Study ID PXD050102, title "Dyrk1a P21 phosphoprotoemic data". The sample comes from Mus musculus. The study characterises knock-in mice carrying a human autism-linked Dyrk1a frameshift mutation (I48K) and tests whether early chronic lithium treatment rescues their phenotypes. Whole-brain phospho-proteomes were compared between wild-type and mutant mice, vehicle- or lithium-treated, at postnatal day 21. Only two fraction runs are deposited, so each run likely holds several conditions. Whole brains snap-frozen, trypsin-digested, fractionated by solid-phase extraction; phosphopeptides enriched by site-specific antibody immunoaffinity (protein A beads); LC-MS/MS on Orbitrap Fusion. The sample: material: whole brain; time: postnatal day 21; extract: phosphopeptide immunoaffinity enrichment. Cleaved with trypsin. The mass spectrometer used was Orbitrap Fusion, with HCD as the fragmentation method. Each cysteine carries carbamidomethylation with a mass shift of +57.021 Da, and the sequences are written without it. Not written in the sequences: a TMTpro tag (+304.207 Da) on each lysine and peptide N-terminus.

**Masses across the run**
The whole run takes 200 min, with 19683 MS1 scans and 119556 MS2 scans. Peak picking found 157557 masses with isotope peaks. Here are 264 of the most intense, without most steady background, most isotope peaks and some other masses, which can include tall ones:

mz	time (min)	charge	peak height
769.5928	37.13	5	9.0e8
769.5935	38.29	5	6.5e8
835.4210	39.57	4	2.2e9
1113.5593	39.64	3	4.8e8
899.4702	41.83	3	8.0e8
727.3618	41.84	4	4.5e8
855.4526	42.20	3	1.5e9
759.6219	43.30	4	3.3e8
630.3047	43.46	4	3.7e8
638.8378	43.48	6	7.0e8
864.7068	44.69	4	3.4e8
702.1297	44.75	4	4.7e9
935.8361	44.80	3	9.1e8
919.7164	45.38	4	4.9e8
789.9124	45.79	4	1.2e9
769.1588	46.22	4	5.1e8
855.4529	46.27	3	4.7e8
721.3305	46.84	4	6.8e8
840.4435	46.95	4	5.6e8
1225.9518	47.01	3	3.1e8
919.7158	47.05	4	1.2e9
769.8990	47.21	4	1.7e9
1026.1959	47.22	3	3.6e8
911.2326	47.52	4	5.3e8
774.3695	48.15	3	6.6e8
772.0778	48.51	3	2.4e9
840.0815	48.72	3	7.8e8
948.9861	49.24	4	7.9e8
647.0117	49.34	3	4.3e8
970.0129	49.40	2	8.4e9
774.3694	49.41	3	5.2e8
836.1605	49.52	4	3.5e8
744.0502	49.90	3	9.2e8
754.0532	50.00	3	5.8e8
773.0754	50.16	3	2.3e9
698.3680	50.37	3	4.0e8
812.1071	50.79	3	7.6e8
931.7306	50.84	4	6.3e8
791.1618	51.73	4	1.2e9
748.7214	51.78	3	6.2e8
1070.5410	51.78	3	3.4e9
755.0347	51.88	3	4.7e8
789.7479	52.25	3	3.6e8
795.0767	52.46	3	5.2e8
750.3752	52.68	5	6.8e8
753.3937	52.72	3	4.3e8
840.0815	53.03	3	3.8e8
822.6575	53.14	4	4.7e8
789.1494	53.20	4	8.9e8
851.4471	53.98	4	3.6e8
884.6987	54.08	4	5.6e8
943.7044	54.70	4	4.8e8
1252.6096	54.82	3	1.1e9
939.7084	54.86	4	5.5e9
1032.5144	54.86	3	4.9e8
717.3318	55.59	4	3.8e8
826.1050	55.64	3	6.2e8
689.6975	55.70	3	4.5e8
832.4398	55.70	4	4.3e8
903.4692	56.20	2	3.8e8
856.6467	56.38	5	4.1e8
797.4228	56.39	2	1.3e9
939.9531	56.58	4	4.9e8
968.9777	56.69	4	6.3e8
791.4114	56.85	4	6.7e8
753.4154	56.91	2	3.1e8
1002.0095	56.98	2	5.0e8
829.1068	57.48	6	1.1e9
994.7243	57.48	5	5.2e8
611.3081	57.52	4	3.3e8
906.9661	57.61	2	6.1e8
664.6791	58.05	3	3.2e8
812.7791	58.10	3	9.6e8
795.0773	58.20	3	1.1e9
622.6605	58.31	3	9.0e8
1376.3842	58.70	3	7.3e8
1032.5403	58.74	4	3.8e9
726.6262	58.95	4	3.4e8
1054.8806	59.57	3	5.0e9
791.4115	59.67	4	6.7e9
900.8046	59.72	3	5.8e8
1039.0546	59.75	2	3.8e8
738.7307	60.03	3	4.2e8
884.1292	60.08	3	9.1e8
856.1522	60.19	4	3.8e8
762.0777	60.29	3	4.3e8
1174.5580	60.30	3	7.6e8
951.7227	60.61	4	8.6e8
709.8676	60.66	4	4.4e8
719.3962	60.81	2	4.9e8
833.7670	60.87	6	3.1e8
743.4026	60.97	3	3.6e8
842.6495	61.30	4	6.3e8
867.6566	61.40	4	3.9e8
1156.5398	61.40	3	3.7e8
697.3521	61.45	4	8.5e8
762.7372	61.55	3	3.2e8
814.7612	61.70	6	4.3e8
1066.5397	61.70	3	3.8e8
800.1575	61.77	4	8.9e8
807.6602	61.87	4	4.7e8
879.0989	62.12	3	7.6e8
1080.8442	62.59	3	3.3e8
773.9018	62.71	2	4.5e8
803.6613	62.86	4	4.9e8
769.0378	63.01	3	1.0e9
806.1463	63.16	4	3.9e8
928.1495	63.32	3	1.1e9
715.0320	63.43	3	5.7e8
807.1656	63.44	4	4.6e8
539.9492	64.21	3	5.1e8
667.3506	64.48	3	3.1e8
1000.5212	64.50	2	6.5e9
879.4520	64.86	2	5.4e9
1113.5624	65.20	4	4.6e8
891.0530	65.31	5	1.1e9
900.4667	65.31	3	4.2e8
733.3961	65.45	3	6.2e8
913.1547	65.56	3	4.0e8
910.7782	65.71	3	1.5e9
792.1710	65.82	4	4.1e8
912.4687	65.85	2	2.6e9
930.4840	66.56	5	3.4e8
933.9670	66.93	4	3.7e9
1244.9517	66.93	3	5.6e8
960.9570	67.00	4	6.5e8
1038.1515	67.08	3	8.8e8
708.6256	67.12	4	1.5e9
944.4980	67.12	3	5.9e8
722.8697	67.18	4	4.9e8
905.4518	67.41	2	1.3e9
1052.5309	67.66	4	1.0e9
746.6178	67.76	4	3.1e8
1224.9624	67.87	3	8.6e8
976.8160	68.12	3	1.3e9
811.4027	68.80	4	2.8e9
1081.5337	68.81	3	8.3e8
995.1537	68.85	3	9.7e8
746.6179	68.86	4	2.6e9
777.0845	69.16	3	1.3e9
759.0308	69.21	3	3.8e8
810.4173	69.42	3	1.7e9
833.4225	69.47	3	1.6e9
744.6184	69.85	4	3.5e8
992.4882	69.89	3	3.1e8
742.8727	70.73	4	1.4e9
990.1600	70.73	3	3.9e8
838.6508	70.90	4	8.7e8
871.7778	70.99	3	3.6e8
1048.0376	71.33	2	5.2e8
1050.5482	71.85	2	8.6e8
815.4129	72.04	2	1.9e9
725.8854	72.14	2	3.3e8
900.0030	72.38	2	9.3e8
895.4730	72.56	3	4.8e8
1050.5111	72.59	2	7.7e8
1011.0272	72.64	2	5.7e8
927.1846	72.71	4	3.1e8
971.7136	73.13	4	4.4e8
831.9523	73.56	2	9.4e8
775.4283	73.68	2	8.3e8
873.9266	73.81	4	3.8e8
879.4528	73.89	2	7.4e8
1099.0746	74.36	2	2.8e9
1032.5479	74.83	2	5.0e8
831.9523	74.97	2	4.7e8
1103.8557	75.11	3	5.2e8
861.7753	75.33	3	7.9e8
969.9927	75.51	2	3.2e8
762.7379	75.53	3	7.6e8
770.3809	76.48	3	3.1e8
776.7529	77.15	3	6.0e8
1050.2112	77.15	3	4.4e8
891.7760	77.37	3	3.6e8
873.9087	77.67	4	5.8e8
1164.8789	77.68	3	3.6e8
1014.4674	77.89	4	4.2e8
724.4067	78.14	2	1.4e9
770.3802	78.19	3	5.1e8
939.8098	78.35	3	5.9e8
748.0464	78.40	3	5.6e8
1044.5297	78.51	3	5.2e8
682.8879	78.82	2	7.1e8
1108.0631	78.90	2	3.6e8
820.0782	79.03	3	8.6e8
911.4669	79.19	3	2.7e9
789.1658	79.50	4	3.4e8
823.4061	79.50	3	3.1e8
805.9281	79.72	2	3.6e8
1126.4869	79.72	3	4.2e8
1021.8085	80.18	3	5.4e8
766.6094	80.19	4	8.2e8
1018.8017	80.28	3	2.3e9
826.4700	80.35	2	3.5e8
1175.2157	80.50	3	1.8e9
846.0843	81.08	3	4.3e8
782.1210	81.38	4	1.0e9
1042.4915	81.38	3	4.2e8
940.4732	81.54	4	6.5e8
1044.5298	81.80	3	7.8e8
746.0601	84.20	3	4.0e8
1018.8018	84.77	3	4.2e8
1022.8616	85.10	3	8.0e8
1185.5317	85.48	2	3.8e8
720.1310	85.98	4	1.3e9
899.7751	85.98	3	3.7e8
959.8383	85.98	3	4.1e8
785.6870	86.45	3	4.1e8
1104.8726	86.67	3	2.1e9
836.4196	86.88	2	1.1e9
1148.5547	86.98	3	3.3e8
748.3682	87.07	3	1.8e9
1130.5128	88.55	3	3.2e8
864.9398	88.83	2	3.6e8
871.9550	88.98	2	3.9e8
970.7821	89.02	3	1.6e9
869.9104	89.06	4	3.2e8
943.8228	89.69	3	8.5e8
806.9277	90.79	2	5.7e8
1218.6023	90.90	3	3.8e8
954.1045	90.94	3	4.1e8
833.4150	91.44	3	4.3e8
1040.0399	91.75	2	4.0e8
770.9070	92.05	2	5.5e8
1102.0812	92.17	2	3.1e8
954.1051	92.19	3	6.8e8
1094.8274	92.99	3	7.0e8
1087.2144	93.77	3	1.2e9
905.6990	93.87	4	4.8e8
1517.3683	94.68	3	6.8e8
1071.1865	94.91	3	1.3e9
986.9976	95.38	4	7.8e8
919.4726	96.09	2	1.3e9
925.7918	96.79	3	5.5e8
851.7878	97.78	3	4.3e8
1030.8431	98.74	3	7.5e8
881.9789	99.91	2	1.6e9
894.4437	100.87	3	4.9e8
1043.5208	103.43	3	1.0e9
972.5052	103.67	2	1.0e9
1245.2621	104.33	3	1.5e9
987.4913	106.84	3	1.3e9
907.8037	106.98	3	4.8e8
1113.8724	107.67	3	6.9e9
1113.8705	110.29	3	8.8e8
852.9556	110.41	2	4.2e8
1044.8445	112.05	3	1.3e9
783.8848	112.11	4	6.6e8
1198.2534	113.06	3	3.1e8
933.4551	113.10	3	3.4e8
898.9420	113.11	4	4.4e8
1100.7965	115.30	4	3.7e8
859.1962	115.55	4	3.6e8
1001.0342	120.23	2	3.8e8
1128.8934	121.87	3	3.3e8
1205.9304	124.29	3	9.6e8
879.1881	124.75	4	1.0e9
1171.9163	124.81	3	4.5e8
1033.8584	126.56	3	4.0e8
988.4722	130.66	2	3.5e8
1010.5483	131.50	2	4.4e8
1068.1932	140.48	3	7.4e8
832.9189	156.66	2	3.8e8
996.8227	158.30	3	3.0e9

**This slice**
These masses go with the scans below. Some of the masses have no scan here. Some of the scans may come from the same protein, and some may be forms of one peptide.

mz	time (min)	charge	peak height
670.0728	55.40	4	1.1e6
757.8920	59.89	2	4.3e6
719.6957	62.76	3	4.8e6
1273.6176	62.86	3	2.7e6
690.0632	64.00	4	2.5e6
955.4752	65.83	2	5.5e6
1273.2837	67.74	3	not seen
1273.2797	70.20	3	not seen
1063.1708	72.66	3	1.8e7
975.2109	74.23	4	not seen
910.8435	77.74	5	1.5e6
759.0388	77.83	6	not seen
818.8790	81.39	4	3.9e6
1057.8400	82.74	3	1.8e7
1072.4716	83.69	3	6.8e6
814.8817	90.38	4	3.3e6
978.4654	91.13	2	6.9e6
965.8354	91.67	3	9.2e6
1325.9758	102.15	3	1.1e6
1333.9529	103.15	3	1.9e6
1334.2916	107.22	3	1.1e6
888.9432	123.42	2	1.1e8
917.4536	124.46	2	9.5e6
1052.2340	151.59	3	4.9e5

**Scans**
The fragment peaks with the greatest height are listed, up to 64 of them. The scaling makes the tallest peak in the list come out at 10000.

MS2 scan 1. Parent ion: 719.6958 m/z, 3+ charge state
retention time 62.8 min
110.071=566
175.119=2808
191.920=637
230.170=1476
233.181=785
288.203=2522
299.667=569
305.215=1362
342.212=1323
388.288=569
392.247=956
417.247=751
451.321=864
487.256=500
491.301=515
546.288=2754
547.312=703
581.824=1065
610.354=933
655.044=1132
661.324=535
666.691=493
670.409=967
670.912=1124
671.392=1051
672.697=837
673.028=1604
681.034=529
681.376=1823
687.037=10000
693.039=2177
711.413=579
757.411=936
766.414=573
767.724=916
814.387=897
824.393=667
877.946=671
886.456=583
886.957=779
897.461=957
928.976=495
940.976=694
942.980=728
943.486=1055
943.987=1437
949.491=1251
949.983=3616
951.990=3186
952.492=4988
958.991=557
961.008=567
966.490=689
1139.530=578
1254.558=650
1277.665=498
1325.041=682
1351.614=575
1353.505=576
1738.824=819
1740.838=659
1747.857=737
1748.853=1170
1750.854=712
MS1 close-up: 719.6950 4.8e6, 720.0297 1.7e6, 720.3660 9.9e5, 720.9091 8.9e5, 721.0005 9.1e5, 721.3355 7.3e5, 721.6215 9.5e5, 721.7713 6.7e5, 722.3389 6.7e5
Suggested sequence: SFAATDS(+79.97)KDEELR - almost certain
From: Solute carrier family 66 member 2 (Slc66a2, Q80XM9)
Peak labels: y(1) 175.119; y(2) 288.203; cleaved tag 305.215; b(1) 392.247; y(3) 417.247; y(4) 546.288; y(6) 2+ 547.312; y(7)-H3PO4 2+ 581.824; b(3) 610.354; precursor-H3PO4 3+ 687.037; b(9)-H3PO4 2+ 757.411; b(11)-H3PO4 2+ 886.456; b(11)-H3PO4 2+ iso1 886.957; b(6) 897.461; b(7)-H3PO4 966.490; y(8)-H3PO4 1277.665; b(10) 1740.838

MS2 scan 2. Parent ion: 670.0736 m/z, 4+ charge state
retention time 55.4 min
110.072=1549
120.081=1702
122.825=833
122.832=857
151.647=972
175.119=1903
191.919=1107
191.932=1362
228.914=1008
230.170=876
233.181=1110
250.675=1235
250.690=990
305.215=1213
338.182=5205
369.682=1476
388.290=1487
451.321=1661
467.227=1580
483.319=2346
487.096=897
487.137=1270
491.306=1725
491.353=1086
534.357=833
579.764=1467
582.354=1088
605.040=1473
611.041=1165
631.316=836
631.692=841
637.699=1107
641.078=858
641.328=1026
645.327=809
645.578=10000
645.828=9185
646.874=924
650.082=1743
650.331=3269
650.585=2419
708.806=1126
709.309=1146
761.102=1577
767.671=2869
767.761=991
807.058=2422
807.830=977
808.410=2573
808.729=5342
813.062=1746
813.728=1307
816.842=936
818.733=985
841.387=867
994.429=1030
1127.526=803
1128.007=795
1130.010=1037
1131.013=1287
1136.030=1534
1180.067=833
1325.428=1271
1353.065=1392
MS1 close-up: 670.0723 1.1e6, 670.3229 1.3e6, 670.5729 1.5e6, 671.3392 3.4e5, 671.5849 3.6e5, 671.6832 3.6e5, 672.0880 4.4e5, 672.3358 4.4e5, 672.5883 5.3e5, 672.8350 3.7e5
Suggested sequence: KLDS(+79.97)EEEFGSERDEYR - almost certain
From: Chromodomain helicase DNA binding protein 3 (Chd3, B1AR17)
Peak labels: imm. F 120.081; y(1) 175.119; cleaved tag 305.215; y(2) 338.182; y(5) 2+ 369.682; y(3) 467.227; b(3) 2+ 483.319; y(9) 2+ 579.764; b(5)-H3PO4 2+ 582.354; precursor-H3PO4 4+ 645.578; precursor-H3PO4 4+ iso1 645.828; b(6)-H3PO4 2+ 646.874; y(11) 2+ 708.806; y(11) 2+ iso1 709.309; y(8)-NH3 994.429

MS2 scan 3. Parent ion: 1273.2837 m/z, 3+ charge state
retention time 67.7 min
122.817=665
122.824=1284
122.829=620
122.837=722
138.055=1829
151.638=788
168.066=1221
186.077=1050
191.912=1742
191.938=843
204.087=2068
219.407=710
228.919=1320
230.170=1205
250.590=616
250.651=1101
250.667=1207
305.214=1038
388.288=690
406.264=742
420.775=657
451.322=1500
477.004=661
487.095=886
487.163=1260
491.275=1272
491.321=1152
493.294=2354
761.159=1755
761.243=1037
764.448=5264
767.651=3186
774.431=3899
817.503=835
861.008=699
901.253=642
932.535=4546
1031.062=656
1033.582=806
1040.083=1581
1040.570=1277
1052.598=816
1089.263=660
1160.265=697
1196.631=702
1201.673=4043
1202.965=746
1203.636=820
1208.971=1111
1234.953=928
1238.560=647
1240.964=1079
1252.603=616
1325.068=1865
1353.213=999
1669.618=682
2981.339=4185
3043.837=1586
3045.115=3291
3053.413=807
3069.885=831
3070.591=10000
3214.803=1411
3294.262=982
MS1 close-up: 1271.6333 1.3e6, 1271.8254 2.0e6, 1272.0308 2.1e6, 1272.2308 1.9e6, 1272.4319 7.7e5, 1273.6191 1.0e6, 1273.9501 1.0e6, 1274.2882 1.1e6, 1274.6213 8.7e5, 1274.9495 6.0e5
Suggested sequence: TSPTT(+79.97)PEAS(+79.97)TTNSPCTSKPATPAPSEK - less likely; TSPTT(+79.97)PEASTTNS(+79.97)PCTSKPATPAPSEK - less likely; TSPT(+79.97)TPEAS(+79.97)TTNSPCTSKPATPAPSEK - less likely; TSPT(+79.97)TPEASTTNS(+79.97)PCTSKPATPAPSEK - less likely
Localization is not certain.
From: Chromodomain helicase DNA binding protein 3 (Chd3, B1AR17), if the peptide is right
Peak labels for the first candidate: cleaved tag 305.214; b(1) 406.264; y(1) 451.322; b(2) 493.294; y(4) 764.448; b(5)-H3PO4 774.431; y(10) 2+ 817.503; y(11) 2+ 861.008; y(6) 932.535; y(14)-H2O 2+ 1031.062; y(7) 1033.582; y(14) 2+ 1040.083; y(9) 1201.673; b(9)-H3PO4 1238.560

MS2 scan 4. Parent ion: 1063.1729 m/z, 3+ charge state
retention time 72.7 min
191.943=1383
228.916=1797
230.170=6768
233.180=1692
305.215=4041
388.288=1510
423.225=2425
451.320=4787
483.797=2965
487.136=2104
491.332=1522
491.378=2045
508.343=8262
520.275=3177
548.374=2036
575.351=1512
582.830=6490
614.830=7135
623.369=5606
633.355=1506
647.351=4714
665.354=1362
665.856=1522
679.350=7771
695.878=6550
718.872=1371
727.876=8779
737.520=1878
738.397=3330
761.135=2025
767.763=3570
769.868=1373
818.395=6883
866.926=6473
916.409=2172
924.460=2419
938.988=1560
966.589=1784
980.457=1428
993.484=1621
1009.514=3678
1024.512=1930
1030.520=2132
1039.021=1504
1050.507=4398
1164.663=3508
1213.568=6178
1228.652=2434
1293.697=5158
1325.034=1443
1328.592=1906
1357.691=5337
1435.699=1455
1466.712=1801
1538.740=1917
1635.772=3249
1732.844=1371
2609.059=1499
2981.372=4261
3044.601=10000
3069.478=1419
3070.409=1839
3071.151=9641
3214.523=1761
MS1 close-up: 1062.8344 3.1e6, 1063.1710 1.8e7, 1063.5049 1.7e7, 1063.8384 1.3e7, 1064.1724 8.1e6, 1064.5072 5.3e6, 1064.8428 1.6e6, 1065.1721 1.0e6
Suggested sequence: KNDM(+15.99)DEPPPLDYGS(+79.97)GEDDGK - almost certain
From: Chromodomain helicase DNA binding protein 3 (Chd3, B1AR17)
Peak labels: cleaved tag 305.215; int PPLD 423.225; y(1) 451.320; b(3) 2+ 483.797; y(2) 508.343; int PPPLD 520.275; b(5) 2+ 614.830; y(3) 623.369; b(6) 2+ 679.350; b(7)-H2O 2+ 718.872; b(7) 2+ 727.876; b(1) 737.520; y(4) 738.397; y(12)-H3PO4 2+ 769.868; y(13)-H3PO4 2+ 818.395; y(14)-H3PO4 2+ 866.926; y(6) 924.460; b(11) 2+ 938.988; b(3) 966.589; y(7)-H3PO4 993.484; precursor-H3PO4 3+ 1030.520; y(8)-H3PO4 1050.507; y(9)-H3PO4 1213.568; b(5) 1228.652; b(6)-CH4SO 1293.697; y(10)-H3PO4 1328.592; b(6) 1357.691; y(12)-H3PO4 1538.740; y(13)-H3PO4 1635.772; y(14)-H3PO4 1732.844

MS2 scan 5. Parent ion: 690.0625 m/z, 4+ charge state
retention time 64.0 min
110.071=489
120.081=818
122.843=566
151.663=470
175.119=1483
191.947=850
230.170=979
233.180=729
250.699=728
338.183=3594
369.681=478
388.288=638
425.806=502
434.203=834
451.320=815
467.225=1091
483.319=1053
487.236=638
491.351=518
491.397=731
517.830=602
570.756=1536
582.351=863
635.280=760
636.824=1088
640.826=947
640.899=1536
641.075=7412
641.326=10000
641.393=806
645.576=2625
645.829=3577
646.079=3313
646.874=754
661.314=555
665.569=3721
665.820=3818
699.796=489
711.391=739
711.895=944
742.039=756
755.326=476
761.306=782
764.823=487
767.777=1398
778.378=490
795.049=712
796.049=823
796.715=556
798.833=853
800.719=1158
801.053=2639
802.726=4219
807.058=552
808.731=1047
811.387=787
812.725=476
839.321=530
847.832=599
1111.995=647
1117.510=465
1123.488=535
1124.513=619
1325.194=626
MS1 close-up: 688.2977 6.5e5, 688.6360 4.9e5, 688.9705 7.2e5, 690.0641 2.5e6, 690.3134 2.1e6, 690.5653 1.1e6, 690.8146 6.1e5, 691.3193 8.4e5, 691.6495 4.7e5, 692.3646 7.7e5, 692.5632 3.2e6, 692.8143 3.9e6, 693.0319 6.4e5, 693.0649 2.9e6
Against scan 2, this peptide measures about 79.96 Da heavier. Recurring here: that scan's b(3) 2+, y(1), y(2), y(3) and y(5) 2+.
Suggested sequence: KLDS(+79.97)EEEFGS(+79.97)ERDEYR - almost certain
From: Chromodomain helicase DNA binding protein 3 (Chd3, B1AR17)
Peak labels: imm. F 120.081; y(1) 175.119; y(2) 338.183; y(5) 2+ 369.681; b(2) 2+ 425.806; y(6) 2+ 434.203; y(3) 467.225; b(3) 2+ 483.319; b(4)-H3PO4 2+ 517.830; y(9)-H3PO4 2+ 570.756; b(5)-H3PO4 2+ 582.351; y(10)-H3PO4 2+ 635.280; b(6)-H3PO4 2+ 646.874; precursor-H3PO4 4+ 665.569; precursor-H3PO4 4+ iso1 665.820; y(11)-H3PO4 2+ 699.796; b(7)-H3PO4 2+ 711.391; b(7)-H3PO4 2+ iso1 711.895

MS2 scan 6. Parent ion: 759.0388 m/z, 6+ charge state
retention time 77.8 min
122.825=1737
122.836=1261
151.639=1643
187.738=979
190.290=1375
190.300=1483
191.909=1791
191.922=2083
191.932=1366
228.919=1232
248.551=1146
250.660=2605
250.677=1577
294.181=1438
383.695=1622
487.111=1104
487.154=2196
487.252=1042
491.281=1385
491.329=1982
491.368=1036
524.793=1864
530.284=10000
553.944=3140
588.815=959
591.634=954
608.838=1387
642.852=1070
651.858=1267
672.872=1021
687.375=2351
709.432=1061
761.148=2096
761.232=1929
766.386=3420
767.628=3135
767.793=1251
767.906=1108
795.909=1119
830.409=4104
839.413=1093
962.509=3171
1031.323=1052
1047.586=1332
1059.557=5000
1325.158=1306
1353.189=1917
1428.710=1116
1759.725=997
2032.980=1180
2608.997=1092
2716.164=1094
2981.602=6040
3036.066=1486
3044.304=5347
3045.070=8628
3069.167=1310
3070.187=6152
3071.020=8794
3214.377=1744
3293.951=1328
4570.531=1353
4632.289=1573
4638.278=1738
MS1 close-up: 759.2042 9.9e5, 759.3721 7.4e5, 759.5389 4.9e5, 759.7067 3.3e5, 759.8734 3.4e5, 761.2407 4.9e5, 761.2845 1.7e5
Suggested sequence: RPHHSQPASACGSLS(+79.97)PASQTS(+79.97)PPSPPPPLVPPVPEDLHR - less likely; RPHHSQPASACGS(+79.97)LSPASQTS(+79.97)PPSPPPPLVPPVPEDLHR - less likely; RPHHSQPASACGS(+79.97)LS(+79.97)PASQTSPPSPPPPLVPPVPEDLHR - less likely; RPHHSQPASACGSLS(+79.97)PASQTSPPS(+79.97)PPPPLVPPVPEDLHR - less likely
Localization is not certain.
From: Sorbin and SH3 domain containing 1 (Sorbs1, A0A5F8MPJ2), if the peptide is right
Peak labels for the first candidate: int VPP 294.181; y(6) 2+ 383.695; y(9) 2+ 530.284; b(9)-H2O 2+ 642.852; b(9) 2+ 651.858; b(10) 2+ 687.375; y(6) 766.386; b(12) 2+ 795.909; b(13)-H2O 2+ 830.409; b(13) 2+ 839.413; y(8) 962.509; b(6) 1047.586; y(9) 1059.557

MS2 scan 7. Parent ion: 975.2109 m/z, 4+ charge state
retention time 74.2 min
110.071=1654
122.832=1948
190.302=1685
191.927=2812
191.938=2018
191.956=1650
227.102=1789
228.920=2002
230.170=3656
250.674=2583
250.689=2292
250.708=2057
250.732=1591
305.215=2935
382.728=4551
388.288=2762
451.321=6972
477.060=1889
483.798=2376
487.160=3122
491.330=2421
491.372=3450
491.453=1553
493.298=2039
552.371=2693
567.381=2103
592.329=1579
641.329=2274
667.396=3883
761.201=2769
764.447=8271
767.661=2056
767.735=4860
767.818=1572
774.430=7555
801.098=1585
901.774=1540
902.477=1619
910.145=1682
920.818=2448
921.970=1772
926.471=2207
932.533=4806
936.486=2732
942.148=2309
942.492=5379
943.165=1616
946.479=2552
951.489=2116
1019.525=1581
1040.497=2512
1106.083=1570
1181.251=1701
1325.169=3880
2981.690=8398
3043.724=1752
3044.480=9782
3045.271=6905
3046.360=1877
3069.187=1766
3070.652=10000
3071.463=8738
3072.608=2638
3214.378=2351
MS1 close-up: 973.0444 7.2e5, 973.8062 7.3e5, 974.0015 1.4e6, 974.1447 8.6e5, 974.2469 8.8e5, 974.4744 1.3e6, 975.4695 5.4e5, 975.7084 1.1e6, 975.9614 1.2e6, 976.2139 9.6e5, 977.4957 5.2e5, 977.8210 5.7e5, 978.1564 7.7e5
Suggested sequence: TSPTT(+79.97)PEASTTNS(+79.97)PCTSKPAT(+79.97)PAPSEK - less likely; TSPT(+79.97)TPEASTTNS(+79.97)PCTSKPAT(+79.97)PAPSEK - less likely; TSPTT(+79.97)PEAS(+79.97)TTNSPCTSKPAT(+79.97)PAPSEK - less likely; TSPT(+79.97)TPEAS(+79.97)TTNSPCTSKPAT(+79.97)PAPSEK - less likely
Localization is not certain.
From: Chromodomain helicase DNA binding protein 3 (Chd3, B1AR17), if the peptide is right
Peak labels for the first candidate: cleaved tag 305.215; y(4) 2+ 382.728; y(1) 451.321; b(2) 493.298; y(9) 2+ 641.329; y(3) 667.396; y(4) 764.447; b(5)-H3PO4 774.430; y(6) 932.533; b(24)-NH3 3214.378

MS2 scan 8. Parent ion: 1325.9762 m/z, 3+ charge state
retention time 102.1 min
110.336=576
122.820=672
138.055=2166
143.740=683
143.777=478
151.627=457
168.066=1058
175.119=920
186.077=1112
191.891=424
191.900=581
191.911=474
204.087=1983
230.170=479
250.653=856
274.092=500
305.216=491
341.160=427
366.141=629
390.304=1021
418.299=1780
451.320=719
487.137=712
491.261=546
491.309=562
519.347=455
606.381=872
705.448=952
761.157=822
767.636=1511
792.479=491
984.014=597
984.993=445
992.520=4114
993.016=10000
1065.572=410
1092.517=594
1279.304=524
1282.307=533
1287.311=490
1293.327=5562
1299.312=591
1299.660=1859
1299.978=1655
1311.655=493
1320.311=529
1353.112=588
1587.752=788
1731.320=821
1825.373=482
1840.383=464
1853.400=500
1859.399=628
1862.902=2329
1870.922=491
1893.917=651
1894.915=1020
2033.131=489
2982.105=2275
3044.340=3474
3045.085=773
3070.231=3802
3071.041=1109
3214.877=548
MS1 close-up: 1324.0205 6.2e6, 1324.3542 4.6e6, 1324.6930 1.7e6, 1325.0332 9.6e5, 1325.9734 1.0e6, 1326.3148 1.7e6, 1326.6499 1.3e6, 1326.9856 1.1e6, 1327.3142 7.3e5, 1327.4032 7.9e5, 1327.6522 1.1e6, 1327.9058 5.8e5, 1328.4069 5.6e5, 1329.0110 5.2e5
Suggested sequence: not identified

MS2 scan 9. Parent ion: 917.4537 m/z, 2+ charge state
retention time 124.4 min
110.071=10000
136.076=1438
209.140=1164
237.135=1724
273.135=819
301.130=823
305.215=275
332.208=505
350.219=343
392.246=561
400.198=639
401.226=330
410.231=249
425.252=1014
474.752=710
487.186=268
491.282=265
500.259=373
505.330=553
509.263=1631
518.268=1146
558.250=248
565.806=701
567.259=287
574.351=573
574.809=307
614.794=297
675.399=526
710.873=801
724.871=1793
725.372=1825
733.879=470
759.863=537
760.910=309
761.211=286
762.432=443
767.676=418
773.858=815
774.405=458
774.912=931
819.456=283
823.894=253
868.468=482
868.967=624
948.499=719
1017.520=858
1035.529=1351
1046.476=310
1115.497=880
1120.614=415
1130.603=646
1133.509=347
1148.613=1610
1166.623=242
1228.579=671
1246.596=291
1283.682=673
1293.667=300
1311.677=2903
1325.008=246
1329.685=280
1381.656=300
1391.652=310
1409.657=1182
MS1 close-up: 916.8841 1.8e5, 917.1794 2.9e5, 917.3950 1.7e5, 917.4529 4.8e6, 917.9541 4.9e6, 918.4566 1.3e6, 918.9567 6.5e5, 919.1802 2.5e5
Suggested sequence: SLS(+79.97)TSGESLYHVLG - more likely than not; SLSTS(+79.97)GESLYHVLG - less likely; SLST(+79.97)SGESLYHVLG - less likely
Localization is not certain.
From: DnaJ homolog subfamily C member 5 (Dnajc5, P60904)
Peak labels for the first candidate: imm. H 110.071; imm. Y 136.076; int HV-CO 209.140; int HV 237.135; int YH-CO 273.135; int YH 301.130; cleaved tag 305.215; int HVL 350.219; b(1) 392.246; int YHV 400.198; y(4) 425.252; b(2) 505.330; b(3)-H3PO4 574.351; b(4)-H3PO4 675.399; b(11)-H3PO4 2+ 724.871; b(11)-H3PO4 2+ iso1 725.372; b(5)-H3PO4 762.432; b(11) 2+ 773.858; b(12)-H3PO4 2+ 774.405; b(6)-H3PO4 819.456; precursor-H3PO4 2+ 868.468; precursor-H3PO4 2+ iso1 868.967; b(7)-H3PO4 948.499; b(8)-H3PO4 1035.529; b(7) 1046.476; b(8)-H2O 1115.497; b(8) 1133.509; b(9)-H3PO4 1148.613; b(9)-H2O 1228.579; b(9) 1246.596; b(10)-H3PO4 1311.677; a(10) 1381.656; b(10)-H2O 1391.652; b(10) 1409.657

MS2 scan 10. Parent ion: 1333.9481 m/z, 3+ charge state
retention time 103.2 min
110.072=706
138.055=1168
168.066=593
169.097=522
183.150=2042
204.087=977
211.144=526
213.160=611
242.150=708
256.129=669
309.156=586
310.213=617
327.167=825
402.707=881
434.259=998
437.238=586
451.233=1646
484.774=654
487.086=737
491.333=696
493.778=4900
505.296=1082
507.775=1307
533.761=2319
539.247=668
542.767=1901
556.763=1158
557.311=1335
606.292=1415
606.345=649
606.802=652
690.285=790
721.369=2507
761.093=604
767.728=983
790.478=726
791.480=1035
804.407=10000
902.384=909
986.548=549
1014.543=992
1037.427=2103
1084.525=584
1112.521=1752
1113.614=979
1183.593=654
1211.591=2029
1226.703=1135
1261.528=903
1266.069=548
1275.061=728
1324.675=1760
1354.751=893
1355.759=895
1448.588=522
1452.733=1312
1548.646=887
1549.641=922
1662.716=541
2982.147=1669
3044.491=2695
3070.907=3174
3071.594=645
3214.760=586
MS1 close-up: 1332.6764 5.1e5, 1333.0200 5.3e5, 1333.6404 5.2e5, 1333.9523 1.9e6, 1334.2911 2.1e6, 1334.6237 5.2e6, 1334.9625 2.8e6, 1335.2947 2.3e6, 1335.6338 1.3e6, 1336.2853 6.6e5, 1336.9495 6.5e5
Suggested sequence: EATDT(+79.97)PIVIQPASATETTQLTADSHPSYHTDGFN - highly likely
From: DnaJ homolog subfamily C member 5 (Dnajc5, P60904)
Peak labels: imm. H 110.072; int PA 169.097; int PI-CO 183.150; int PI 211.144; int IV 213.160; int IQ 242.150; int PAS 256.129; int PIV 310.213; int PASA 327.167; b(1) 434.259; b(2) 505.296; b(3) 606.345; y(6) 690.285; b(4) 721.369; b(5)-H3PO4 804.407; b(5) 902.384; b(7)-H3PO4 1014.543; y(9) 1037.427; a(7) 1084.525; b(7) 1112.521; b(8)-H3PO4 1113.614; a(8) 1183.593; b(8) 1211.591; b(9)-H3PO4 1226.703; y(11) 1261.528; b(9) 1324.675; b(10)-H3PO4 1354.751; b(10)-H3PO4 iso1 1355.759; b(10) 1452.733; y(14) 1548.646; y(14) iso1 1549.641

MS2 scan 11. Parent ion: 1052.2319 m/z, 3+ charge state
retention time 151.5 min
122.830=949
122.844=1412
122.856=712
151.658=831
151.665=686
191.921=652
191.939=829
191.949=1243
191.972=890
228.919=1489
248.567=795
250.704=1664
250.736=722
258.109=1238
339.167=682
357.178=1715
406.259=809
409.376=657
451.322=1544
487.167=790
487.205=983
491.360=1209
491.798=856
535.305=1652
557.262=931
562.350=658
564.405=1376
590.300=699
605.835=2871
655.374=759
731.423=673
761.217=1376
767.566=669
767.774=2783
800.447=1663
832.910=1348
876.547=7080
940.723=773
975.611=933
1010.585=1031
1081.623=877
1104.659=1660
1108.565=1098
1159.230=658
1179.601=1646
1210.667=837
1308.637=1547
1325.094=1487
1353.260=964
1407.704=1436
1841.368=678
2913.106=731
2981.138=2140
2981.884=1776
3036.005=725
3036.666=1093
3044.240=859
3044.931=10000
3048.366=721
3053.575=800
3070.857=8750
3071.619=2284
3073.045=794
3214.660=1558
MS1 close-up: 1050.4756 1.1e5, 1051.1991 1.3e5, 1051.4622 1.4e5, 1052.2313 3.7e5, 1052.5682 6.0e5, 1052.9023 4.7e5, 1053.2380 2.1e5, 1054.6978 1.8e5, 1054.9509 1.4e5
Suggested sequence: TEPVS(+79.97)PLAEVQEVSTVEVPNTLK - almost certain
From: PHD finger protein 20 (Phf20, Q8BLG0)
Peak labels: int EVQ-H2O 339.167; int EVQ 357.178; b(1) 406.259; y(1) 451.322; b(2) 535.305; y(2) 564.405; b(4) 731.423; b(5)-H3PO4 800.447; y(5) 876.547; y(6) 975.611; b(7)-H3PO4 1010.585; b(8)-H3PO4 1081.623; y(7) 1104.659; b(7) 1108.565; b(8) 1179.601; b(9)-H3PO4 1210.667; b(9) 1308.637; b(10) 1407.704

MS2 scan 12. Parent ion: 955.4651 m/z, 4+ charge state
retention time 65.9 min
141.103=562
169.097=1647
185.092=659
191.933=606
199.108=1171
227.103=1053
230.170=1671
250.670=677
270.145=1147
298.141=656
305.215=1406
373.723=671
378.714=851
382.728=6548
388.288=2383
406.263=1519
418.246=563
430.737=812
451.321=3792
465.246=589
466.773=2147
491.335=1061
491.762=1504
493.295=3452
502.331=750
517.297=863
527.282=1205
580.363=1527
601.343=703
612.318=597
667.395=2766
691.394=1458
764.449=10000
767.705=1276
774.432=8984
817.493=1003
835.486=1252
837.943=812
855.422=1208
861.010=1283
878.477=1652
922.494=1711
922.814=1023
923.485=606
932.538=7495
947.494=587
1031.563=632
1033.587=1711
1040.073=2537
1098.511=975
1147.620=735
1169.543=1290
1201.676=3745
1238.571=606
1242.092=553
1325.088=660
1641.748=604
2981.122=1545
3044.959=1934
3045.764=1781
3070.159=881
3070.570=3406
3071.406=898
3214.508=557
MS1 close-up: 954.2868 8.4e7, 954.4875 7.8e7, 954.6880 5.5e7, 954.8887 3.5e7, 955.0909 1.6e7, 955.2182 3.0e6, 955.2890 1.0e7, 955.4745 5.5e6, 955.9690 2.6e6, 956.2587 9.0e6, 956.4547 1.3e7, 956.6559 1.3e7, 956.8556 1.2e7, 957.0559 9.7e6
Suggested sequence: TSPTT(+79.97)PEASTTNS(+79.97)PCTSKPATPAPSEK with an M+1 precursor - about even; TSPTT(+79.97)PEAS(+79.97)TTNSPCTSKPATPAPSEK with an M+1 precursor - less likely; TSPTT(+79.97)PEASTT(+79.97)NSPCTSKPATPAPSEK with an M+1 precursor - less likely; TSPTT(+79.97)PEAST(+79.97)TNSPCTSKPATPAPSEK with an M+1 precursor - less likely
Localization is not certain.
From: Chromodomain helicase DNA binding protein 3 (Chd3, B1AR17)
Peak labels for the first candidate: int PA-CO 141.103; int PA 169.097; int SP 185.092; int PT 199.108; int PE 227.103; int PAT 270.145; int PEA 298.141; cleaved tag 305.215; y(4)-H2O 2+ 373.723; y(4) 2+ 382.728; b(1) 406.263; y(5) 2+ 418.246; y(1) 451.321; y(6) 2+ 466.773; b(2) 493.295; y(7) 2+ 517.297; y(2) 580.363; y(9) 2+ 601.343; y(3) 667.395; b(4) 691.394; y(4) 764.449; b(5)-H3PO4 774.432; y(10) 2+ 817.493; y(5) 835.486; y(11) 2+ 861.010; int PCTSK 878.477; y(6) 932.538; y(14)-NH3 2+ 1031.563; y(7) 1033.587; y(14) 2+ 1040.073; b(7) 1098.511; b(8) 1169.543; y(9) 1201.676; b(9)-H2O 1238.571; b(13)-H3PO4 1641.748

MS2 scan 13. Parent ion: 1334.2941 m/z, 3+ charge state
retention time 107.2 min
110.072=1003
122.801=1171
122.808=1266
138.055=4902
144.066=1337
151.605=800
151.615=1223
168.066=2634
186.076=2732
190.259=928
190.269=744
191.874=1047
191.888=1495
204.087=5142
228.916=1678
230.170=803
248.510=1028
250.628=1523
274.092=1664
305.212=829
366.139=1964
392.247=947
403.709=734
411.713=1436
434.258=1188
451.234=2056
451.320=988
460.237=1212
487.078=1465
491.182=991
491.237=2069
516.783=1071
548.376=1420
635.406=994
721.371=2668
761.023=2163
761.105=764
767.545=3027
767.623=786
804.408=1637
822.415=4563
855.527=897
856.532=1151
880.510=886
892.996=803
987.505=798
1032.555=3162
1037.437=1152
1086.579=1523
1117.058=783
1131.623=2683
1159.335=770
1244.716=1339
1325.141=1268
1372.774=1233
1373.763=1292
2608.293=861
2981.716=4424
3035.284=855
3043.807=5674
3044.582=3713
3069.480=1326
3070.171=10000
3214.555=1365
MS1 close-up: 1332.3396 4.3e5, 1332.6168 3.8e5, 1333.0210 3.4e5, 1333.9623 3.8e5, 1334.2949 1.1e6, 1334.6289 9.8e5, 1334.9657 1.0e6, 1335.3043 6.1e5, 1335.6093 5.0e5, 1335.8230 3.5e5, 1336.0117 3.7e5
Suggested sequence: EATDTPIVIQPASATETTQLTADS(+79.97)HPSYHTDGFN with an M+1 precursor - less likely; EATDTPIVIQPAS(+79.97)ATETTQLTADSHPSYHTDGFN with an M+1 precursor - less likely; EATDTPIVIQPASATETTQLT(+79.97)ADSHPSYHTDGFN with an M+1 precursor - less likely; EATDTPIVIQPASATETT(+79.97)QLTADSHPSYHTDGFN with an M+1 precursor - less likely
Localization is not certain.
From: DnaJ homolog subfamily C member 5 (Dnajc5, P60904), if the peptide is right
Peak labels for the first candidate: imm. H 110.072; cleaved tag 305.212; b(1) 434.258; b(4) 721.371; b(5)-H2O 804.408; b(5) 822.415; b(7) 1032.555; y(9) 1037.437; b(8) 1131.623; b(9) 1244.716; b(10) 1372.774

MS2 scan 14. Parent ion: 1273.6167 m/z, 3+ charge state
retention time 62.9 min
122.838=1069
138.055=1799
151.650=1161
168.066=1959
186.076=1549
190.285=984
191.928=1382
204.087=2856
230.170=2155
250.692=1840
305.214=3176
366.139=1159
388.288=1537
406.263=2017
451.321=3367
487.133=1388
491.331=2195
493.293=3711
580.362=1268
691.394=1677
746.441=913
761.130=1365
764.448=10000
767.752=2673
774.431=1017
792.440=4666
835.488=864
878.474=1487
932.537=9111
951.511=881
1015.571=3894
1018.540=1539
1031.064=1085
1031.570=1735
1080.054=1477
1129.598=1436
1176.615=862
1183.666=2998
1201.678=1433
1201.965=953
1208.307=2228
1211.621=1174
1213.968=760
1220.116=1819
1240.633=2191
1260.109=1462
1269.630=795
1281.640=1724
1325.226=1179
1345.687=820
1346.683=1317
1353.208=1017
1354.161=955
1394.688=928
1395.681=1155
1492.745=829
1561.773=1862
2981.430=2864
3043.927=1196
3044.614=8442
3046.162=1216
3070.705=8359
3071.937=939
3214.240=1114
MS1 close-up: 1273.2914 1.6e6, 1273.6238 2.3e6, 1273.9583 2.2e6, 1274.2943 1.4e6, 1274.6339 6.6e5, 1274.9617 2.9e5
Suggested sequence: TSPTTPEASTTNS(+79.97)PCTSKPAT(+79.97)PAPSEK with an M+1 precursor - highly likely
From: Chromodomain helicase DNA binding protein 3 (Chd3, B1AR17)
Peak labels: cleaved tag 305.214; b(1) 406.263; y(1) 451.321; b(2) 493.293; y(2) 580.362; b(4) 691.394; y(4)-H2O 746.441; y(4) 764.448; b(5)-H2O 774.431; b(5) 792.440; y(5) 835.488; int PCTSK 878.474; y(6) 932.537; y(12) 2+ 951.511; y(7)-H3PO4 1015.571; b(7) 1018.540; y(14)-H3PO4 2+ 1031.064; y(14)-H3PO4 2+ iso1 1031.570; y(14) 2+ 1080.054; b(9) 1176.615; y(9)-H3PO4 1183.666; b(18)-H3PO4 2+ 1220.116; precursor-H3PO4 3+ 1240.633; b(18)-H2O 2+ 1260.109; y(9) 1281.640; b(12) 1492.745; b(13)-H3PO4 1561.773

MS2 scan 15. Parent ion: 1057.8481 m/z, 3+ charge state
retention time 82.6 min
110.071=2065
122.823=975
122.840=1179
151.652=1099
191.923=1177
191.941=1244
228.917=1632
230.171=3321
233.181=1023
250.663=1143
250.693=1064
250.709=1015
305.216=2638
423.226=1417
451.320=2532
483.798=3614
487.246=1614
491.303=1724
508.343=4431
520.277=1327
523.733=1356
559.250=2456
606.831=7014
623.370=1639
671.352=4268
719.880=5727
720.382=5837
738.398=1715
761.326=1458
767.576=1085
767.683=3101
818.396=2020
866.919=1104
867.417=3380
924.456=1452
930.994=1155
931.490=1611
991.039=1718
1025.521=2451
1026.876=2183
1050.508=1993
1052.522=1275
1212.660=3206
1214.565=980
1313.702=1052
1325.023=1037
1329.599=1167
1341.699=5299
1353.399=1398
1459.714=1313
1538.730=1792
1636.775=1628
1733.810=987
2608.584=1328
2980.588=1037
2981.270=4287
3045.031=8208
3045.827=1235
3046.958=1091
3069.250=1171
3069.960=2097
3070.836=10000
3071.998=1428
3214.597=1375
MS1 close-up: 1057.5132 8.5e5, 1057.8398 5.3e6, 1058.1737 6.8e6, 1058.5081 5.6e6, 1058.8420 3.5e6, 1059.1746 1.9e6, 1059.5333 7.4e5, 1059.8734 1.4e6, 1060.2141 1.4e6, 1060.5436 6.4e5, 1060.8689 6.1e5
Compared with scan 4, this peptide measures about 15.97 Da lighter. Recurring here: that scan's b(3) 2+, y(1), y(2), y(3), y(4) and y(6). Moved by the same mass, divided by the ion's charge: scan 4's b(5) to 1212.660, b(5) 2+ to 606.831, b(6) to 1341.699, b(6) 2+ to 671.352, b(7) 2+ to 719.880.
Suggested sequence: KNDMDEPPPLDYGS(+79.97)GEDDGK - almost certain
From: Chromodomain helicase DNA binding protein 3 (Chd3, B1AR17)
Peak labels: cleaved tag 305.216; int PPLD 423.226; y(1) 451.320; b(3) 2+ 483.798; y(2) 508.343; int PPPLD 520.277; b(5) 2+ 606.831; y(3) 623.370; b(6) 2+ 671.352; b(7) 2+ 719.880; y(4)-H2O 720.382; y(4) 738.398; y(11)-H2O 2+ 761.326; y(13)-H3PO4 2+ 818.396; y(14)-H3PO4 2+ 866.919; y(6) 924.456; b(11) 2+ 930.994; b(11) 2+ iso1 931.490; y(8)-H3PO4 1050.508; b(5) 1212.660; a(6) 1313.702; b(6) 1341.699; y(12)-H3PO4 1538.730

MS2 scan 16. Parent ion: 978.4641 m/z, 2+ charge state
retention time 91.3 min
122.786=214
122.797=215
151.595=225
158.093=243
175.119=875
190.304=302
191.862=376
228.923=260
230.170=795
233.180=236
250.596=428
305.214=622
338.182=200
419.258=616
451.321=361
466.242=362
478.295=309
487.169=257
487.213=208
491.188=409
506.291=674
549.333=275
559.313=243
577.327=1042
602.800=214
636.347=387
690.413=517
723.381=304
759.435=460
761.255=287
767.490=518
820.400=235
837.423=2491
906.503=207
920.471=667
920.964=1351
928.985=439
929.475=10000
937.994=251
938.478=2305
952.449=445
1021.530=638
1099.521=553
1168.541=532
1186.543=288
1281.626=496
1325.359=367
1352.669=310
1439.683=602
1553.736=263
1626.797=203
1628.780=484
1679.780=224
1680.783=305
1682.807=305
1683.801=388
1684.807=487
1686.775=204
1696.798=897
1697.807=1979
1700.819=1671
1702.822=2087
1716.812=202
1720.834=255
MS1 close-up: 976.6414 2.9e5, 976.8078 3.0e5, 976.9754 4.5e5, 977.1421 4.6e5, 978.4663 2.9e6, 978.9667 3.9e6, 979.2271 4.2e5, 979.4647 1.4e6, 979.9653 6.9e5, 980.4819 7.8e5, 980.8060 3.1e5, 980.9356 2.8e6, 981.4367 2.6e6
Suggested sequence: NSAIS(+79.97)FDNSGIQYR - almost certain
From: Gamma-aminobutyric acid receptor subunit beta-3 (Gabrb3, P63080)
Peak labels: y(1)-NH3 158.093; y(1) 175.119; cleaved tag 305.214; y(2) 338.182; b(1) 419.258; y(3) 466.242; a(2) 478.295; b(2) 506.291; a(3) 549.333; b(3)-H2O 559.313; b(3) 577.327; y(5) 636.347; b(4) 690.413; y(6) 723.381; b(5)-H3PO4 759.435; y(7)-NH3 820.400; y(7) 837.423; b(6)-H3PO4 906.503; precursor-H3PO4 2+ 929.475; y(8) 952.449; b(7)-H3PO4 1021.530; y(9) 1099.521; y(10)-H3PO4 1168.541; y(11)-H3PO4 1281.626; y(12)-H3PO4 1352.669; y(13)-H3PO4 1439.683

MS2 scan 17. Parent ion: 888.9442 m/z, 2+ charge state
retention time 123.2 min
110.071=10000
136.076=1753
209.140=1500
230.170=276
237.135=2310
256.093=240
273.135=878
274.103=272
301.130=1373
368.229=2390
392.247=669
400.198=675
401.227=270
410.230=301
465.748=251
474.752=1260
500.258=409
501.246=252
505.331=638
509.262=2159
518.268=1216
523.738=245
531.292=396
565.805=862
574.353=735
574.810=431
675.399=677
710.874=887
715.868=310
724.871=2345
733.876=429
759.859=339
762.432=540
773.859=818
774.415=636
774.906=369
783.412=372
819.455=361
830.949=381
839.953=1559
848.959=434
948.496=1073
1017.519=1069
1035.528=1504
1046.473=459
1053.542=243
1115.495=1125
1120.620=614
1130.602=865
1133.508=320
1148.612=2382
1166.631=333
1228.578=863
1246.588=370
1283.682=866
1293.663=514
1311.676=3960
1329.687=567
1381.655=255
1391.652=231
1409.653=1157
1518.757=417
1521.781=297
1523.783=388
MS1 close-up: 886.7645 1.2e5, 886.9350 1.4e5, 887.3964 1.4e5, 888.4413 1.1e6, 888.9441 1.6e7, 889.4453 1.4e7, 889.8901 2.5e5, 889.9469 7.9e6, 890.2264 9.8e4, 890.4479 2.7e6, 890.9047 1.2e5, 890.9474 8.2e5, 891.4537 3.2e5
Suggested sequence: SLS(+79.97)TSGESLYHVL - more likely than not; SLST(+79.97)SGESLYHVL - less likely; SLSTS(+79.97)GESLYHVL - less likely
Localization is not certain.
From: DnaJ homolog subfamily C member 5 (Dnajc5, P60904)
Peak labels for the first candidate: imm. H 110.071; imm. Y 136.076; int HV-CO 209.140; int HV 237.135; int SGE-H2O 256.093; int YH-CO 273.135; int SGE 274.103; int YH 301.130; y(3) 368.229; b(1) 392.247; int YHV 400.198; int SLYH 501.246; b(2) 505.331; y(4) 531.292; b(3)-H3PO4 574.353; b(4)-H3PO4 675.399; b(11)-H3PO4 2+ 724.871; b(5)-H3PO4 762.432; b(11) 2+ 773.859; b(6)-H3PO4 819.455; precursor-H3PO4 2+ 839.953; b(7)-H3PO4 948.496; b(8)-H3PO4 1035.528; b(7) 1046.473; b(8)-H2O 1115.495; b(8) 1133.508; b(9)-H3PO4 1148.612; b(9)-H2O 1228.578; b(9) 1246.588; b(10)-H3PO4 1311.676; a(10) 1381.655; b(10)-H2O 1391.652; b(10) 1409.653

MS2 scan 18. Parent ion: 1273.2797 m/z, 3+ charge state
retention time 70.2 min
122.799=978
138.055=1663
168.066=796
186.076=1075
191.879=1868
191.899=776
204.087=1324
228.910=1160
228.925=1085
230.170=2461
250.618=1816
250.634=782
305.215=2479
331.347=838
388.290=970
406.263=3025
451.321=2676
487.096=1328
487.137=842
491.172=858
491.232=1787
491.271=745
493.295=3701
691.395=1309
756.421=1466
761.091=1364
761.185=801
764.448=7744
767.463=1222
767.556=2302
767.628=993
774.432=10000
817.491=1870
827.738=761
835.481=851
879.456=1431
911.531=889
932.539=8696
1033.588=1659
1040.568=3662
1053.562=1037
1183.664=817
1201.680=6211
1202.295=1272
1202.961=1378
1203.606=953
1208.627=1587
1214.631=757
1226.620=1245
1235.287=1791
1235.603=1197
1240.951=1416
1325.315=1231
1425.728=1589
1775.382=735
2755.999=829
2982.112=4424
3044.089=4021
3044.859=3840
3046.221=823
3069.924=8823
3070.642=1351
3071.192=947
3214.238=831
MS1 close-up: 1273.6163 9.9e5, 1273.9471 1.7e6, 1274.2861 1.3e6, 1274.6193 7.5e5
Suggested sequence: TSPTT(+79.97)PEASTTNS(+79.97)PCTSKPATPAPSEK - about even; TSPTT(+79.97)PEAS(+79.97)TTNSPCTSKPATPAPSEK - less likely; TSPTT(+79.97)PEAST(+79.97)TNSPCTSKPATPAPSEK - less likely; TSPTT(+79.97)PEASTTNSPCTS(+79.97)KPATPAPSEK - less likely
Localization is not certain.
From: Chromodomain helicase DNA binding protein 3 (Chd3, B1AR17), if the peptide is right
Peak labels for the first candidate: cleaved tag 305.215; b(1) 406.263; y(1) 451.321; b(2) 493.295; b(4) 691.395; y(4) 764.448; b(5)-H3PO4 774.432; y(10) 2+ 817.491; y(5) 835.481; y(12) 2+ 911.531; y(6) 932.539; y(7) 1033.588; y(9)-H2O 1183.664; y(9) 1201.680

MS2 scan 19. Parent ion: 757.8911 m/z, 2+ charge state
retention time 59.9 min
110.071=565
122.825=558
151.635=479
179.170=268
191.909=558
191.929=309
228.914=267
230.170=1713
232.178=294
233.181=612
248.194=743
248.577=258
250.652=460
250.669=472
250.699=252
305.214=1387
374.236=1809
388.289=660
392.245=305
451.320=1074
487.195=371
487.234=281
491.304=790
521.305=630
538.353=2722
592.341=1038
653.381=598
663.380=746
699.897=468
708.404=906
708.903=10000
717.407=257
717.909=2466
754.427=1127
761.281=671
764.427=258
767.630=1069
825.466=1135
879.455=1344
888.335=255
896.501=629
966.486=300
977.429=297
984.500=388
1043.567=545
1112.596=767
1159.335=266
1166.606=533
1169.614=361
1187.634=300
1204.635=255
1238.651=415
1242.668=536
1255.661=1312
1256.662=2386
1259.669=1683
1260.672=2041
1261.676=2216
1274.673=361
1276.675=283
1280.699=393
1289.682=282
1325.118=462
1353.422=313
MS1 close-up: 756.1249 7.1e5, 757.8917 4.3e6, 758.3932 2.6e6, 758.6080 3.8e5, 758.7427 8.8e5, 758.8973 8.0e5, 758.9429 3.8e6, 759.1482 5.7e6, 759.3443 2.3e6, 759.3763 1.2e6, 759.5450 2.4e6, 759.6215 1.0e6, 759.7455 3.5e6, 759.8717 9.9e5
Suggested sequence: S(+79.97)FAATDSK - almost certain
From: Solute carrier family 66 member 2 (Slc66a2, Q80XM9)
Peak labels: cleaved tag 305.214; y(1) 451.320; b(2)-H3PO4 521.305; y(2) 538.353; b(3)-H3PO4 592.341; y(3) 653.381; b(4)-H3PO4 663.380; precursor-H3PO4 2+ 708.903; y(4) 754.427; b(5)-H3PO4 764.427; y(5) 825.466; b(6)-H3PO4 879.455; y(6) 896.501; b(7)-H3PO4 966.486; b(6) 977.429; y(7) 1043.567

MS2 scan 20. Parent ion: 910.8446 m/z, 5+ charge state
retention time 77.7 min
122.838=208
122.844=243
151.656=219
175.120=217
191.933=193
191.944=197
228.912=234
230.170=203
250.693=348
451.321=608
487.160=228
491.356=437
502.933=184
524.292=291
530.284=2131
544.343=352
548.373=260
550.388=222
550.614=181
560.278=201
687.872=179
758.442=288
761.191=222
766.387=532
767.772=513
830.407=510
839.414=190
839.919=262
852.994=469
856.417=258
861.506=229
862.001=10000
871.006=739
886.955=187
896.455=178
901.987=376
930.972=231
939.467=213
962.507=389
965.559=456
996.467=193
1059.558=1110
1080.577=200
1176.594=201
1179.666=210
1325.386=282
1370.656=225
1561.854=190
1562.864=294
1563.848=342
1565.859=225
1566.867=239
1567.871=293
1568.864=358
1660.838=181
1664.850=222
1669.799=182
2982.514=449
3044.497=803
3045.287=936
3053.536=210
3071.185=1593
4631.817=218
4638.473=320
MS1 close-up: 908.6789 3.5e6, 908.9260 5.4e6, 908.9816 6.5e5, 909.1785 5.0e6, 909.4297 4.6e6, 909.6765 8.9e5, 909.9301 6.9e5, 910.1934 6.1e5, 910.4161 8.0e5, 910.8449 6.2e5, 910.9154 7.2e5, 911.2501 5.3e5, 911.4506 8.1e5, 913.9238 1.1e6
Suggested sequence: RPHHSQPASACGSLSPASQTS(+79.97)PPS(+79.97)PPPPLVPPVPEDLHR with an M+1 precursor - less likely; RPHHSQPAS(+79.97)ACGSLSPASQTS(+79.97)PPSPPPPLVPPVPEDLHR with an M+1 precursor - less likely; RPHHSQPASACGS(+79.97)LSPASQTS(+79.97)PPSPPPPLVPPVPEDLHR with an M+1 precursor - less likely; RPHHSQPAS(+79.97)ACGSLSPASQTSPPS(+79.97)PPPPLVPPVPEDLHR with an M+1 precursor - less likely
Localization is not certain.
From: Sorbin and SH3 domain containing 1 (Sorbs1, A0A5F8MPJ2), if the peptide is right
Peak labels for the first candidate: y(1) 175.120; b(6) 2+ 524.292; y(9) 2+ 530.284; y(6) 766.387; b(13)-H2O 2+ 830.407; b(13) 2+ 839.414; b(13) 2+ iso1 839.919; b(14)-H2O 2+ 886.955; b(15) 2+ 939.467; y(8) 962.507; y(9) 1059.558; y(14) 1562.864

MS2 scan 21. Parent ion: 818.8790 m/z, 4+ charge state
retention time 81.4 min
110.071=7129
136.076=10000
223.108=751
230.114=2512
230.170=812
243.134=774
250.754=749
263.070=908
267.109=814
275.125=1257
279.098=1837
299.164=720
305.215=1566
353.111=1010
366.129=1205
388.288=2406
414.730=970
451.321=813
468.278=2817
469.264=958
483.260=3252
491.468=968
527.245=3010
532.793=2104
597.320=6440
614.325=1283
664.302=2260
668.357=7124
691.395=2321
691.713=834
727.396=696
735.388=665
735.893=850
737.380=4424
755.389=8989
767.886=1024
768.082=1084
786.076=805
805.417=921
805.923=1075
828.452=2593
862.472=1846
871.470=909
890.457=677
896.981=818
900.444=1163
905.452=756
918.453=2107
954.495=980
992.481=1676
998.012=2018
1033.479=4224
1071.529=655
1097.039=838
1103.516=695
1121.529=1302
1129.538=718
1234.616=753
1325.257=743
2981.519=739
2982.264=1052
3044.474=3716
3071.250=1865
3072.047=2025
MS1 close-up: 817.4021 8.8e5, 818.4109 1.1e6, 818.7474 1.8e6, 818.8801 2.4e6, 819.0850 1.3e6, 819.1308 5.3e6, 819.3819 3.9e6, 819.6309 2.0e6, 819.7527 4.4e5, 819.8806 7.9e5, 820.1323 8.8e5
Suggested sequence: YEASYDM(+15.99)SDS(+79.97)GKLESLQHHEEL - highly likely
From: ATP-dependent 6-phosphofructokinase, platelet type (Pfkp, Q9WUA3)
Peak labels: imm. H 110.071; imm. Y 136.076; y(2)-H2O 243.134; int DM(+15.99) 263.070; int HE 267.109; int HH 275.125; int YD 279.098; cleaved tag 305.215; int SYD 366.129; b(1) 468.278; y(4) 527.245; b(2) 597.320; y(5) 664.302; b(3) 668.357; a(4) 727.396; b(4)-H2O 737.380; b(4) 755.389; y(12) 2+ 862.472; a(5) 890.457; y(13)-H3PO4 2+ 896.981; b(5)-H2O 900.444; y(7) 905.452; b(5) 918.453; y(14)-H3PO4 2+ 954.495; y(8) 992.481; y(15)-H3PO4 2+ 998.012; b(6) 1033.479; y(16)-H3PO4 2+ 1071.529; y(9)-H2O 1103.516; y(9) 1121.529; y(10) 1234.616

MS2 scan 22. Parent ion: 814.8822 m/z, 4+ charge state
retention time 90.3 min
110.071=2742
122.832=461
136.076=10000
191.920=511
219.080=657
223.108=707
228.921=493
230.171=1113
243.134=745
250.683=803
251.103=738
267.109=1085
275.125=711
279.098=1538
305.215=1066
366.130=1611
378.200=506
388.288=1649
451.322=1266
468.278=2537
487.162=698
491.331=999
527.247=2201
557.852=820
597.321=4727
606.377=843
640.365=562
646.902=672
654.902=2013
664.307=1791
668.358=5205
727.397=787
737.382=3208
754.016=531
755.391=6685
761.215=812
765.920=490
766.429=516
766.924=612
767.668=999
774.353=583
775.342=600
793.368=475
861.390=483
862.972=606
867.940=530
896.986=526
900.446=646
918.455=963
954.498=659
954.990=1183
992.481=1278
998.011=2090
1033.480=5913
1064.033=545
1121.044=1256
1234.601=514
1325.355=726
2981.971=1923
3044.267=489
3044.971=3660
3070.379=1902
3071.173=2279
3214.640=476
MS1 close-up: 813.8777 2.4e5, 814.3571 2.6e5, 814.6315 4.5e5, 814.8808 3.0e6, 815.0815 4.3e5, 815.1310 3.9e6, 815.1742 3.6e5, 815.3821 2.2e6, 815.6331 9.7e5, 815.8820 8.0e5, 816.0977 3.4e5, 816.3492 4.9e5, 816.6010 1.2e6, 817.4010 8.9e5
Relative to scan 21, this peptide measures about 15.99 Da lighter. The peaks in common include that scan's b(3), b(4), b(5), b(6), y(4), y(5), y(8) and y(10).
Suggested sequence: YEASYDMSDS(+79.97)GKLESLQHHEEL - highly likely
From: ATP-dependent 6-phosphofructokinase, platelet type (Pfkp, Q9WUA3)
Peak labels: imm. H 110.071; imm. Y 136.076; int MS 219.080; int SY-CO 223.108; y(2)-H2O 243.134; int SY 251.103; int HE 267.109; int HH 275.125; int YD 279.098; cleaved tag 305.215; int SYD 366.130; b(1) 468.278; y(4) 527.247; b(2) 597.321; a(3) 640.365; y(5) 664.307; b(3) 668.358; a(4) 727.397; b(4)-H2O 737.382; b(4) 755.391; y(6)-H2O 774.353; y(6)-NH3 775.342; y(13)-H3PO4 2+ 896.986; b(5)-H2O 900.446; b(5) 918.455; y(14)-H3PO4 2+ 954.498; y(8) 992.481; y(15)-H3PO4 2+ 998.011; b(6) 1033.480; y(17)-H3PO4 2+ 1121.044; y(10) 1234.601

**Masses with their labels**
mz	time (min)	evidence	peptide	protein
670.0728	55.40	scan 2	KLDS(+79.97)EEEFGSERDEYR	Chd3
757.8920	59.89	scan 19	S(+79.97)FAATDSK	Slc66a2
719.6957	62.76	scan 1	SFAATDS(+79.97)KDEELR	Slc66a2
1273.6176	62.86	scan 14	TSPTTPEASTTNS(+79.97)PCTSKPAT(+79.97)PAPSEK with an M+1 precursor	Chd3
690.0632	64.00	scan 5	KLDS(+79.97)EEEFGS(+79.97)ERDEYR	Chd3
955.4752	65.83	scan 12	TSPTT(+79.97)PEASTTNS(+79.97)PCTSKPATPAPSEK with an M+1 precursor (site uncertain)	Chd3
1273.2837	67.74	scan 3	TSPTT(+79.97)PEAS(+79.97)TTNSPCTSKPATPAPSEK (only a guess)	Chd3, if the peptide is right
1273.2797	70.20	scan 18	TSPTT(+79.97)PEASTTNS(+79.97)PCTSKPATPAPSEK (only a guess)	Chd3, if the peptide is right
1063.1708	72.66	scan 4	KNDM(+15.99)DEPPPLDYGS(+79.97)GEDDGK	Chd3
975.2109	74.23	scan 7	TSPTT(+79.97)PEASTTNS(+79.97)PCTSKPAT(+79.97)PAPSEK (only a guess)	Chd3, if the peptide is right
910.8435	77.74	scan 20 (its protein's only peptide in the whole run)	RPHHSQPASACGSLSPASQTS(+79.97)PPS(+79.97)PPPPLVPPVPEDLHR with an M+1 precursor (only a guess)	Sorbs1, if the peptide is right (rests on one peptide)
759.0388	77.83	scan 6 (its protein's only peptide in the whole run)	RPHHSQPASACGSLS(+79.97)PASQTS(+79.97)PPSPPPPLVPPVPEDLHR (only a guess)	Sorbs1, if the peptide is right (rests on one peptide)
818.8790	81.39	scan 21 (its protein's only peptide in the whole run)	YEASYDM(+15.99)SDS(+79.97)GKLESLQHHEEL	Pfkp (rests on one peptide)
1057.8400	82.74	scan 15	KNDMDEPPPLDYGS(+79.97)GEDDGK	Chd3
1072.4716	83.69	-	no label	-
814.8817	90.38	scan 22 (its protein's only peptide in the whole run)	YEASYDMSDS(+79.97)GKLESLQHHEEL	Pfkp (rests on one peptide)
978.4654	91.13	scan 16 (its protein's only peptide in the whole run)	NSAIS(+79.97)FDNSGIQYR	Gabrb3 (rests on one peptide)
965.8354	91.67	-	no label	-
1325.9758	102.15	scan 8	no label	-
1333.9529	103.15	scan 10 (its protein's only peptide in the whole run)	EATDT(+79.97)PIVIQPASATETTQLTADSHPSYHTDGFN	Dnajc5 (rests on one peptide)
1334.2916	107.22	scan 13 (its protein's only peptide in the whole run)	EATDTPIVIQPASATETTQLTADS(+79.97)HPSYHTDGFN with an M+1 precursor (only a guess)	Dnajc5, if the peptide is right (rests on one peptide)
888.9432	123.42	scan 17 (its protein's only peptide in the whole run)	SLS(+79.97)TSGESLYHVL (site uncertain)	Dnajc5 (rests on one peptide)
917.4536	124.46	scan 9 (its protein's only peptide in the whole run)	SLS(+79.97)TSGESLYHVLG (site uncertain)	Dnajc5 (rests on one peptide)
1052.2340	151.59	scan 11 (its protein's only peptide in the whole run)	TEPVS(+79.97)PLAEVQEVSTVEVPNTLK	Phf20 (rests on one peptide)

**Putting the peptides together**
- Scans 1 and 19: 2 peptides of Solute carrier family 66 member 2 (Slc66a2, Q80XM9). These scans cover residues 110-122 of its 271 residues.
- Scans 2, 4, 5, 12, 14 and 15: 3 peptides of Chromodomain helicase DNA binding protein 3 (Chd3, B1AR17). These scans cover residues 122-137, 636-655 and 1589-1615 of its 2055 residues. Scans 3, 7 and 18 may belong here too.
- Scans 9, 10 and 17: 3 peptides of DnaJ homolog subfamily C member 5 (Dnajc5, P60904). These scans cover residues 8-21 and 165-198 of its 198 residues. Scan 13 may belong here too.